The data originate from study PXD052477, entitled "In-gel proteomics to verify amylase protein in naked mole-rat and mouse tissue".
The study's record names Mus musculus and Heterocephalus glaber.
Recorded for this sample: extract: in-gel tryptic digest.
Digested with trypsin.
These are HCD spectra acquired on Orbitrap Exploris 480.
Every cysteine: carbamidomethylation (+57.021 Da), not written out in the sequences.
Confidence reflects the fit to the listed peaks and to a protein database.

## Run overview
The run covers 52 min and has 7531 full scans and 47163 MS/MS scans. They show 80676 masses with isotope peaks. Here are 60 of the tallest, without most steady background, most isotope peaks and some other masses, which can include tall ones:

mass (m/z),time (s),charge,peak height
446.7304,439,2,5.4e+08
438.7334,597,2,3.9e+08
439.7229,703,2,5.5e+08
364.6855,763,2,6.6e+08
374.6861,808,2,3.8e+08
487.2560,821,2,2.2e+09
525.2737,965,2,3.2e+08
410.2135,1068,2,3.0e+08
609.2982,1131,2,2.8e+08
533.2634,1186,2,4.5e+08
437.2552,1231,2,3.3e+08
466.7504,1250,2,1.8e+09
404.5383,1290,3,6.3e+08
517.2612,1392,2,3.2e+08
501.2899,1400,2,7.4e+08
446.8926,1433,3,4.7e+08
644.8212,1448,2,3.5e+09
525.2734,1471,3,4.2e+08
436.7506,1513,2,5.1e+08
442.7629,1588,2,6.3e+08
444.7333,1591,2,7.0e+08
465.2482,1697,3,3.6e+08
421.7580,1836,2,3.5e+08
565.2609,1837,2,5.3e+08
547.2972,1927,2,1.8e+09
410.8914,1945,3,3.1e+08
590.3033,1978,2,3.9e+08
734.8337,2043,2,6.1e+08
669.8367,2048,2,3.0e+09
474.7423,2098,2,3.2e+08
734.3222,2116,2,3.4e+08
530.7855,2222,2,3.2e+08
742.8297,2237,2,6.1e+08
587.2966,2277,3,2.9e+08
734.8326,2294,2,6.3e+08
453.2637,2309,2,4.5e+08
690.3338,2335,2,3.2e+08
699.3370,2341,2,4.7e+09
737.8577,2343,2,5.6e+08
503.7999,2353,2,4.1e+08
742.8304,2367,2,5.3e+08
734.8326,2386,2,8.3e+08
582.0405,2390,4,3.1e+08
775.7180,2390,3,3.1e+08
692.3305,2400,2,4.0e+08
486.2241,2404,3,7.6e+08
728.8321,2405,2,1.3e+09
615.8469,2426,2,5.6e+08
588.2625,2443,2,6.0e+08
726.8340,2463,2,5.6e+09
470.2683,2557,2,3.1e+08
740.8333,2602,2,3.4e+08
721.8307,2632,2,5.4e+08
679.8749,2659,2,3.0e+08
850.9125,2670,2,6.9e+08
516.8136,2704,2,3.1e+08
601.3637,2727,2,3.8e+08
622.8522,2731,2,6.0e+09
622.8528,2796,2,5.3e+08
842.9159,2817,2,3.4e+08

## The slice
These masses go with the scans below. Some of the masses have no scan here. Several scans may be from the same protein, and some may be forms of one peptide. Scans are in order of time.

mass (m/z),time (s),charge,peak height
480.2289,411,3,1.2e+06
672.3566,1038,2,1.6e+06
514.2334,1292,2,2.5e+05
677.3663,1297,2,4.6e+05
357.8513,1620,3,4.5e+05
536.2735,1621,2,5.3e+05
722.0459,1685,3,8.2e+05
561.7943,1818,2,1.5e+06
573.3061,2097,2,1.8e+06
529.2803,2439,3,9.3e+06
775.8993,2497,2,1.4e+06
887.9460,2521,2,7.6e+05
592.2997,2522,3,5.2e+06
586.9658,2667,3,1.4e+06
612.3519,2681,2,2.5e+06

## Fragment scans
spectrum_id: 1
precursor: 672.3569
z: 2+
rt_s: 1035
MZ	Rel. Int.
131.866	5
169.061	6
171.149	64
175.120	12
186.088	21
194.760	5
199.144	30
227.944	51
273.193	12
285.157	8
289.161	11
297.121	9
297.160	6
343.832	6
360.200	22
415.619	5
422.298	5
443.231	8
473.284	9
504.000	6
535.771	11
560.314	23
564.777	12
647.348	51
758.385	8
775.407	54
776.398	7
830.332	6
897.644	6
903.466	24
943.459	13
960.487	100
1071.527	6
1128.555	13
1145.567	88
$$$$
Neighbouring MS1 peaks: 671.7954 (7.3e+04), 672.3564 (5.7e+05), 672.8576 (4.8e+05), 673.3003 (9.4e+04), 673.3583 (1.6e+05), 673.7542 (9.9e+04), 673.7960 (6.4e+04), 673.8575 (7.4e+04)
Putative peptide: VVGQGQQSSLANR 99%
Source protein: Cytochrome P450 2J2-like isoform X1 (LOC101719725, A0AAX6Q8T3, Heterocephalus glaber)
Annotation:
960.487 → y9
1145.567 → y11
171.149 → a2
775.407 → y7
647.348 → y6
199.144 → b2
903.466 → y8
560.314 → y5
360.200 → y3
186.088 → int(GQ)
943.459 → y9-NH3
564.777 → y11-NH3^2
175.120 → y1
535.771 → y10-H2O^2
289.161 → y2
473.284 → y4
758.385 → y7-NH3
285.157 → int(VGQ)
443.231 → y8-H2O^2
1071.527 → y10-NH3

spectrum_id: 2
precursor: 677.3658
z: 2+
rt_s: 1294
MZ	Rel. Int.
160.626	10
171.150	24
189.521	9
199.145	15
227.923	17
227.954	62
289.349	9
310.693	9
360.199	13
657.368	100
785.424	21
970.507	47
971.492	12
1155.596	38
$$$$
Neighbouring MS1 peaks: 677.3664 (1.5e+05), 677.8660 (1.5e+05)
Putative peptide: VVGQGQQPSLANR 90%
Source protein: a variant or close relative of Cytochrome P450 2J2-like isoform X1 (LOC101719725, A0AAX6Q8T3, Heterocephalus glaber)
Annotation:
657.368 → y6
970.507 → y9
1155.596 → y11
171.150 → a2
785.424 → y7
199.145 → b2
360.199 → y3

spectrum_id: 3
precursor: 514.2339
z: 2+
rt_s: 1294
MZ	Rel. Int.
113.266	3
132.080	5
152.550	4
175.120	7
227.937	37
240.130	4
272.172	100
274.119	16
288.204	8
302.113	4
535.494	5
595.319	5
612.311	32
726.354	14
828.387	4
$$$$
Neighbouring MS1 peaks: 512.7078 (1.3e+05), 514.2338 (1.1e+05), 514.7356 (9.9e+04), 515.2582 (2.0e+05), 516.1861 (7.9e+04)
Putative peptide: DWNPNEPR 99%
Source protein: Cytochrome P450 2J2-like isoform X1 (LOC101719725, A0AAX6Q8T3, Heterocephalus glaber)
Annotation:
272.172 → y2
612.311 → y5
274.119 → a2
726.354 → y6
175.120 → y1
302.113 → b2

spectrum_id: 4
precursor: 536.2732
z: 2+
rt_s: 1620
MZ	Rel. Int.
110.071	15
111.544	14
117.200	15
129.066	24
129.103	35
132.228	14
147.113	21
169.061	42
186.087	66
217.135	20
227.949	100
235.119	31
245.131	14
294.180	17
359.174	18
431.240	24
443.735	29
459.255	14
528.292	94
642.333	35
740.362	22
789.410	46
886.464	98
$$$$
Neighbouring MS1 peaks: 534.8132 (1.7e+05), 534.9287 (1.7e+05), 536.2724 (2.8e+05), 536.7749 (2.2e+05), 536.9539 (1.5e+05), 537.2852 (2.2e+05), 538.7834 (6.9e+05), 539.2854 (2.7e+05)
Putative peptide: GQPFNPHFK 99%
Source protein: Cytochrome P450 2J2-like isoform X1 (LOC101719725, A0AAX6Q8T3, Heterocephalus glaber)
Annotation:
886.464 → y7
528.292 → y4
186.087 → b2
789.410 → y6
169.061 → b2-NH3
129.103 → y1-H2O
642.333 → y5
235.119 → int(PH)
443.735 → y7^2
431.240 → y3
147.113 → y1
217.135 → int(PF-CO)
359.174 → int(PFN)
294.180 → y2
110.071 → Imm-H
245.131 → int(PF)

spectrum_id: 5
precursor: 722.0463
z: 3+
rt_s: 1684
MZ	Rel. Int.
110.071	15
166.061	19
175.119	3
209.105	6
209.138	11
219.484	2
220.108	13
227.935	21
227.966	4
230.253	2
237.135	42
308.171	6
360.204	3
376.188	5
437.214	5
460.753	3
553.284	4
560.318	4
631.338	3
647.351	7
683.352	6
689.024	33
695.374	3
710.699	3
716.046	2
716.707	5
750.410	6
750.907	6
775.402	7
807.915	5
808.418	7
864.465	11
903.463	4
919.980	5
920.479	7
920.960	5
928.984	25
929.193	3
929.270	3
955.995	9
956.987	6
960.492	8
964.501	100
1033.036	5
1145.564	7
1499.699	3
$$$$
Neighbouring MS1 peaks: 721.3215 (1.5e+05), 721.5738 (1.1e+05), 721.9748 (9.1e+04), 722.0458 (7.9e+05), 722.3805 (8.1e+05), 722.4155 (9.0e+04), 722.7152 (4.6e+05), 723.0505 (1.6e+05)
Relative to scan 1, this peptide measures about 820.42 Da heavier. The peaks in common include scan 1's y1, y3, y5, y6, y7, y8, y9 and y11.
Putative peptide: VHAEIDRVVGQGQQSSLANR 99%
Source protein: Cytochrome P450 2J2-like isoform X1 (LOC101719725, A0AAX6Q8T3, Heterocephalus glaber)
Annotation:
964.501 → y18^2
237.135 → b2
689.024 → y19^3
928.984 → y17^2
110.071 → Imm-H
209.138 → a2
864.465 → y16^2
955.995 → y18-NH3^2
960.492 → y9
647.351 → y6
808.418 → y15^2 M+1
920.479 → b8
775.402 → y7
1145.564 → y11
750.907 → y14^2 M+1
750.410 → y14^2
209.105 → int(HA)
308.171 → b3
1033.036 → y19^2
437.214 → b4
807.915 → y15^2
919.980 → y17-H2O^2
903.463 → y8
560.318 → y5
360.204 → y3
695.374 → b13^2
460.753 → b8^2
631.338 → b12^2
175.119 → y1
716.046 → p-H2O^3

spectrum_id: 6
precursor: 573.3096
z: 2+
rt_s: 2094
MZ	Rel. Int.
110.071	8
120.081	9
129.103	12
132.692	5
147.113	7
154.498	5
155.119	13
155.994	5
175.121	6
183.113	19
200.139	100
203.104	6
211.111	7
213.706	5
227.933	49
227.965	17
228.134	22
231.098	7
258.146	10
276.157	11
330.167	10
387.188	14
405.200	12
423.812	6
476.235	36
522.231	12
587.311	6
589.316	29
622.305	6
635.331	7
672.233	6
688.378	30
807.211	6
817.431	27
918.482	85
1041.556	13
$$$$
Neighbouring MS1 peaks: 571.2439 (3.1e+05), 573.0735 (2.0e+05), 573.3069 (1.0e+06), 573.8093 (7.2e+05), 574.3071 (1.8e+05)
Putative peptide: NLTEVIAEEK 99%
Source protein: Cytochrome P450 2J2-like isoform X1 (LOC101719725, A0AAX6Q8T3, Heterocephalus glaber)
Annotation:
200.139 → a2
918.482 → y8
476.235 → y4
688.378 → y6
589.316 → y5
817.431 → y7
228.134 → b2
387.188 → y3-H2O
129.103 → y1-H2O
405.200 → y3
276.157 → y2
258.146 → y2-H2O
330.167 → int(TEV)
231.098 → int(TE)
211.111 → b2-NH3
147.113 → y1
203.104 → int(TE-CO)

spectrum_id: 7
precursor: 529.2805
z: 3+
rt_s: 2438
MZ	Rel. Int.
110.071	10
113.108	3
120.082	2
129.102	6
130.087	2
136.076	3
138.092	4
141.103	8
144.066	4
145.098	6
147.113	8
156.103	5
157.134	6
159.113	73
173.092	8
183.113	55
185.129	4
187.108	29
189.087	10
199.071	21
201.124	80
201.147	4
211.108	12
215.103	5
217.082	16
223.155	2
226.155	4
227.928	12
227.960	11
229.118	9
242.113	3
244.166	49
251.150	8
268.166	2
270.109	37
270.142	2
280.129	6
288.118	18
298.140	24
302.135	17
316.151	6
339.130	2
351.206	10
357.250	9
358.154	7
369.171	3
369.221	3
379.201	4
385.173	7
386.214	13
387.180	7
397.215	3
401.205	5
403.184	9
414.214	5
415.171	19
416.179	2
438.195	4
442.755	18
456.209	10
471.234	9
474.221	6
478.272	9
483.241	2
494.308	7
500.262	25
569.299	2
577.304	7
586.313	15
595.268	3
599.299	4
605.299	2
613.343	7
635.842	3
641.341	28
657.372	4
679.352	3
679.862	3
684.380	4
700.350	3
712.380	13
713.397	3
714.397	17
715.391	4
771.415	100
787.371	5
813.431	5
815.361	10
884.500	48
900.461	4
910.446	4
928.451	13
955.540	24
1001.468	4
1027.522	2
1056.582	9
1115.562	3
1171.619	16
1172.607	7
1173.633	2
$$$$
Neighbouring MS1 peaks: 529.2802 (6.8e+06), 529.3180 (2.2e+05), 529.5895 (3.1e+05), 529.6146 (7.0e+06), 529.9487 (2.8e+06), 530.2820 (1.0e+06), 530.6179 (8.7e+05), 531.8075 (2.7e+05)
Putative peptide: EVSVDTALGGYHLPK 99%
Source protein: Cytochrome P450 2J2-like isoform X1 (LOC101719725, A0AAX6Q8T3, Heterocephalus glaber)
Annotation:
771.415 → y7
201.124 → a2
159.113 → int(VS-CO)
244.166 → y2
884.500 → y8
270.109 → int(DTA-H2O)
187.108 → int(VS)
955.540 → y9
298.140 → b3-H2O
199.071 → int(DT-H2O)
415.171 → int(GGYH)
288.118 → int(DTA)
442.755 → y8^2
302.135 → int(SVD)
714.397 → y6
1171.619 → y11
217.082 → int(DT)
586.313 → y11^2
386.214 → y7^2
211.108 → b2-H2O
110.071 → Imm-H
189.087 → int(DT-CO)
403.184 → int(SVDT)
229.118 → b2
357.250 → y3
1056.582 → y10
471.234 → int(GYHL)
478.272 → y9^2
251.150 → int(HL)
147.113 → y1
173.092 → int(TA)
494.308 → y4
358.154 → int(GYH)
577.304 → y11-H2O^2
157.134 → int(AL-CO)
145.098 → int(TA-CO)
129.102 → y1-H2O
316.151 → b3
401.205 → int(VSVD)
215.103 → int(VD)
414.214 → int(YHL)
226.155 → y2-H2O
185.129 → int(AL)
657.372 → y5
679.352 → y13^2
635.842 → y12^2
136.076 → Imm-Y
397.215 → b4-H2O
130.087 → y1-NH3
223.155 → int(HL-CO)

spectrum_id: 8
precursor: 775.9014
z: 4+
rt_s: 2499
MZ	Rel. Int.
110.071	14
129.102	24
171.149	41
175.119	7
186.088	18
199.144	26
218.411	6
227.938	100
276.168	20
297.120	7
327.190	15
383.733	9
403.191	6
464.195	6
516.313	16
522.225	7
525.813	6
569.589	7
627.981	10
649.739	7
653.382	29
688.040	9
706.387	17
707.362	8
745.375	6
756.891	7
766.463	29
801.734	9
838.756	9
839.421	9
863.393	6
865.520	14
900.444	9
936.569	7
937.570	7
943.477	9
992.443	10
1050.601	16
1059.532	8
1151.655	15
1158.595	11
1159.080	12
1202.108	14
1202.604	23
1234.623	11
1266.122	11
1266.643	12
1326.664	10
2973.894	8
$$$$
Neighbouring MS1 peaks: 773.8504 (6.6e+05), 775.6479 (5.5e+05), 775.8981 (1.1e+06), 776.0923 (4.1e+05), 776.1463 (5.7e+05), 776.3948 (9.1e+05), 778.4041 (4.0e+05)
Putative peptide: VVGQGQQSSLANRESM[+15.9949]PYTNAVIHEVLR at M+1 90%
Source protein: Cytochrome P450 2J2-like isoform X1 (LOC101719725, A0AAX6Q8T3, Heterocephalus glaber)
Annotation:
171.149 → a2
653.382 → y5
766.463 → y6
199.144 → b2
1202.604 → y21^2 M+1
186.088 → int(GQ)
706.387 → y12^2
1050.601 → y9
516.313 → y4
1151.655 → y10
327.190 → y5^2
865.520 → y7
110.071 → Imm-H
1202.108 → y21^2
1266.122 → y22^2
1158.595 → y20^2
383.733 → y6^2
801.734 → y21^3
937.570 → y8 M+1
936.569 → y8
175.119 → y1
525.813 → y9^2

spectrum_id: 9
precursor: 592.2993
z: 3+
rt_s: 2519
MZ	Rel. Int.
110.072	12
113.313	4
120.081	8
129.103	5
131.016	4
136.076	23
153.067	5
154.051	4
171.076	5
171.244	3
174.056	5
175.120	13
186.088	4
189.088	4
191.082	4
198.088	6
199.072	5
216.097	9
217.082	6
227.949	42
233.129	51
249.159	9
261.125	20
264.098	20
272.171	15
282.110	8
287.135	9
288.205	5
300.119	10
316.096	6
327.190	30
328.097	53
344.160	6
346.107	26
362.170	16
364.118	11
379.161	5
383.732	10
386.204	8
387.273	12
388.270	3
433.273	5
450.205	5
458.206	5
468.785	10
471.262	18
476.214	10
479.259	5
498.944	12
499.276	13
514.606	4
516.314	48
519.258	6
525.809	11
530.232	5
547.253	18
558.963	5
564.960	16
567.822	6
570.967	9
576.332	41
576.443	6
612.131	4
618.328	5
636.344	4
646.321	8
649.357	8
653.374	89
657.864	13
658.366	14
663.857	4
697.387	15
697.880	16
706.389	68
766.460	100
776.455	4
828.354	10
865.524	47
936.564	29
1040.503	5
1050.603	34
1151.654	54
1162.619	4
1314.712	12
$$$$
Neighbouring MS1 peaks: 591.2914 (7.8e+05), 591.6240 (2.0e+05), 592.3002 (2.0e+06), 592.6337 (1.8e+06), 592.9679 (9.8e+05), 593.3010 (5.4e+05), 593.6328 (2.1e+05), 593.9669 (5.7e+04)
Putative peptide: ESM[+15.9949]PYTNAVIHEVLR 99%
Source protein: Cytochrome P450 2J2-like isoform X1 (LOC101719725, A0AAX6Q8T3, Heterocephalus glaber)
Annotation:
766.460 → y6
653.374 → y5
706.389 → y12^2
1151.654 → y10
233.129 → int(PY-CO)
516.314 → y4
865.524 → y7
576.332 → y10^2
1050.603 → y9
327.190 → y5^2
936.564 → y8
346.107 → b3-H2O
136.076 → Imm-Y
261.125 → int(PY)
471.262 → y12^3
547.253 → int(PYTNA)
697.880 → y12-NH3^2
362.170 → int(PYT)
697.387 → y12-H2O^2
658.366 → y11^2 M+1
657.864 → y11^2
175.120 → y1
110.072 → Imm-H
387.273 → y3
1314.712 → y11
525.809 → y9^2
364.118 → b3
300.119 → b3-CH4SO
468.785 → y8^2
383.732 → y6^2
476.214 → int(PYTN)
216.097 → int(TN)
570.967 → p-CH4SO^3
287.135 → int(TNA)
646.321 → int(PYTNAV)
649.357 → y11-NH3^2
386.204 → int(TNAV)
344.160 → int(PYT-H2O)
567.822 → y10-NH3^2
217.082 → b2
198.088 → int(TN-H2O)
379.161 → int(YTN)
288.205 → y2
433.273 → y7^2
199.072 → b2-H2O
479.259 → int(VIHE)
636.344 → y5-NH3
186.088 → int(NA)
189.088 → a2

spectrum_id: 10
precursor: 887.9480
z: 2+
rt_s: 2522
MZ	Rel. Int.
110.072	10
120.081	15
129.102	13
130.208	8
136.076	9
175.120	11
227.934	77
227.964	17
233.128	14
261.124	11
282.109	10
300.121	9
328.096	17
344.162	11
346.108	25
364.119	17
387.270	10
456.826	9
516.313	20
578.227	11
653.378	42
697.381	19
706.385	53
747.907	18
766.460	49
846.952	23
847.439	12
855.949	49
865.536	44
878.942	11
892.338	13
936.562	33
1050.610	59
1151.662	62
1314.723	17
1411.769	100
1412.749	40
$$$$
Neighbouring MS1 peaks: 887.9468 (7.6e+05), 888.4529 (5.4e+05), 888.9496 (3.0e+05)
Same neutral mass as scan 9, at another charge and at about the same time. Shared peaks include that scan's y5, y6, y7, y8, y9, y10, y11 and y12^2.
Putative peptide: ESM[+15.9949]PYTNAVIHEVLR 99%
Source protein: Cytochrome P450 2J2-like isoform X1 (LOC101719725, A0AAX6Q8T3, Heterocephalus glaber)
Annotation:
1411.769 → y12
1151.662 → y10
1050.610 → y9
706.385 → y12^2
855.949 → p-CH4SO^2
766.460 → y6
865.536 → y7
653.378 → y5
936.562 → y8
346.108 → b3-H2O
516.313 → y4
697.381 → y12-H2O^2
1314.723 → y11
364.119 → b3
233.128 → int(PY-CO)
892.338 → b8-H2O
878.942 → p-H2O^2
261.124 → int(PY)
175.120 → y1
110.072 → Imm-H
387.270 → y3
300.121 → b3-CH4SO
136.076 → Imm-Y

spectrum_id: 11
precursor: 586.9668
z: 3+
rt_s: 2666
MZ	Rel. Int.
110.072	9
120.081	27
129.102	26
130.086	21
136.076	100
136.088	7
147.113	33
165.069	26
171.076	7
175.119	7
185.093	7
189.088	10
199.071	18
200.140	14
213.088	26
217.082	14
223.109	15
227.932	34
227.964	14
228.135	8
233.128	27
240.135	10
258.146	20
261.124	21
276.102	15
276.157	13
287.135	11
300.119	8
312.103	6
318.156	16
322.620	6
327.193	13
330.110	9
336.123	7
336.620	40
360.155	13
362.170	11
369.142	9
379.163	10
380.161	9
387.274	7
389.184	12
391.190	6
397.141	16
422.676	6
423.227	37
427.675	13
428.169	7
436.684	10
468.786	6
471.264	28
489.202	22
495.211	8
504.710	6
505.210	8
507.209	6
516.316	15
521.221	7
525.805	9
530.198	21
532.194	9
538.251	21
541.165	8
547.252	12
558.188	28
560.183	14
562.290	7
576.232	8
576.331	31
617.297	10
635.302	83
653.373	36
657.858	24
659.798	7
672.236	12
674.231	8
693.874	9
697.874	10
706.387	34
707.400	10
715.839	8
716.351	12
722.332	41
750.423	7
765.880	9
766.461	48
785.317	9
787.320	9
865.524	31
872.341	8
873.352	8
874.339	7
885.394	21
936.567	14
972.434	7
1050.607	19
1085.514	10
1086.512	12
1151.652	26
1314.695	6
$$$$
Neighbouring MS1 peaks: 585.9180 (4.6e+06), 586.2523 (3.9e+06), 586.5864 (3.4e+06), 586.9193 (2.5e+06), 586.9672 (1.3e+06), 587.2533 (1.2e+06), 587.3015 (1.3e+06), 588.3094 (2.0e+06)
Against scan 9, this peptide measures about 16.00 Da lighter. Shared peaks include that scan's y8^2, y9, y9^2, y10, y10^2, y11^2, y12^2 and y12^3.
Putative peptide: ESMPYTNAVIHEVLR 99%
Source protein: Cytochrome P450 2J2-like isoform X1 (LOC101719725, A0AAX6Q8T3, Heterocephalus glaber)
Annotation:
136.076 → Imm-Y
766.461 → y6
653.373 → y5
706.387 → y12^2
576.331 → y10^2
865.524 → y7
471.264 → y12^3
1151.652 → y10
657.858 → y11^2
1050.607 → y9
199.071 → b2-H2O
516.316 → y4
217.082 → b2
936.567 → y8
327.193 → y5^2
547.252 → int(PYTNA)
362.170 → int(PYT)
287.135 → int(TNA)
189.088 → a2
697.874 → y12-NH3^2
379.163 → int(YTN)
110.072 → Imm-H
330.110 → b3-H2O
525.805 → y9^2
175.119 → y1
387.274 → y3
468.786 → y8^2

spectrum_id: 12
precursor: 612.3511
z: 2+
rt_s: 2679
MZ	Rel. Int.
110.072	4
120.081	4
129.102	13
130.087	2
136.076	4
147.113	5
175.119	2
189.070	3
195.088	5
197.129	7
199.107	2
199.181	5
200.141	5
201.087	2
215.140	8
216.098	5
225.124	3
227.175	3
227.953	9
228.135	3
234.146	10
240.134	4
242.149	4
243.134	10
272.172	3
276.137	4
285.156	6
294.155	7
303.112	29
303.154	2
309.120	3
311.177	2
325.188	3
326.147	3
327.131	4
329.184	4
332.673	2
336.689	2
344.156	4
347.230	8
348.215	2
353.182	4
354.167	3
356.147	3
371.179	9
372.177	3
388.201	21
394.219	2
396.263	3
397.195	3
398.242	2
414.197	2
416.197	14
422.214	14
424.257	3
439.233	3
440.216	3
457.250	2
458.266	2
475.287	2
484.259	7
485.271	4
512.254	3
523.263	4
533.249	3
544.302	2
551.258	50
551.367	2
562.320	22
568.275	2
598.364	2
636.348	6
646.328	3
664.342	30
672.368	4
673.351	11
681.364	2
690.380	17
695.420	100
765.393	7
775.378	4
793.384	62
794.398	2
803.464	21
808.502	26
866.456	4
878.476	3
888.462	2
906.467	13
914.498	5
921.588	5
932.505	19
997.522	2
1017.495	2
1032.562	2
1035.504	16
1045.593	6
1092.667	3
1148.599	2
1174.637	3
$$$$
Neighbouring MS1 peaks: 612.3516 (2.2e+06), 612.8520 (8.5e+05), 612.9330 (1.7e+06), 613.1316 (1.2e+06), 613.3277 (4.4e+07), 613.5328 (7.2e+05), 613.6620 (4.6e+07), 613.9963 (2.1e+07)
Putative peptide: MGNIIPLNVPR 99%
Source protein: Cytochrome P450 2J2-like isoform X1 (LOC101719725, A0AAX6Q8T3, Heterocephalus glaber)
Annotation:
695.420 → y6
303.112 → b3
808.502 → y7
388.201 → a4
416.197 → b4
285.156 → int(GNI)
921.588 → y8
325.188 → int(PLN)
272.172 → y2
424.257 → int(PLNV)
189.070 → b2
512.254 → b5-NH3
348.215 → y6^2
175.119 → y1
398.242 → int(GNII)
598.364 → y5
1032.562 → b10-NH3

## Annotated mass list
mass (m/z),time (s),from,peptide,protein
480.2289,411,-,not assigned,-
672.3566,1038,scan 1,VVGQGQQSSLANR,Cytochrome P450 2J2-like isoform X1 (A0AAX6Q8T3)
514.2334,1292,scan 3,DWNPNEPR,Cytochrome P450 2J2-like isoform X1 (A0AAX6Q8T3)
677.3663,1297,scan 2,VVGQGQQPSLANR,a variant or close relative of Cytochrome P450 2J2-like isoform X1 (A0AAX6Q8T3)
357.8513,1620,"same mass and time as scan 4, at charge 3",GQPFNPHFK,Cytochrome P450 2J2-like isoform X1 (A0AAX6Q8T3)
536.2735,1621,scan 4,GQPFNPHFK,Cytochrome P450 2J2-like isoform X1 (A0AAX6Q8T3)
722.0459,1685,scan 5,VHAEIDRVVGQGQQSSLANR,Cytochrome P450 2J2-like isoform X1 (A0AAX6Q8T3)
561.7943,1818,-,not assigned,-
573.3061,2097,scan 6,NLTEVIAEEK,Cytochrome P450 2J2-like isoform X1 (A0AAX6Q8T3)
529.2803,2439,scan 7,EVSVDTALGGYHLPK,Cytochrome P450 2J2-like isoform X1 (A0AAX6Q8T3)
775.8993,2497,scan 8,VVGQGQQSSLANRESM[+15.9949]PYTNAVIHEVLR at M+1,Cytochrome P450 2J2-like isoform X1 (A0AAX6Q8T3)
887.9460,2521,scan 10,ESM[+15.9949]PYTNAVIHEVLR,Cytochrome P450 2J2-like isoform X1 (A0AAX6Q8T3)
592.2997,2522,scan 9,ESM[+15.9949]PYTNAVIHEVLR,Cytochrome P450 2J2-like isoform X1 (A0AAX6Q8T3)
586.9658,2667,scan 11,ESMPYTNAVIHEVLR,Cytochrome P450 2J2-like isoform X1 (A0AAX6Q8T3)
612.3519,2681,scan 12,MGNIIPLNVPR,Cytochrome P450 2J2-like isoform X1 (A0AAX6Q8T3)

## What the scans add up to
- Scans 1, 2, 3, 4, 5, 6, 7, 8, 9, 10, 11 and 12: 10 peptides of Cytochrome P450 2J2-like isoform X1 (LOC101719725, A0AAX6Q8T3, Heterocephalus glaber) or of its close relatives.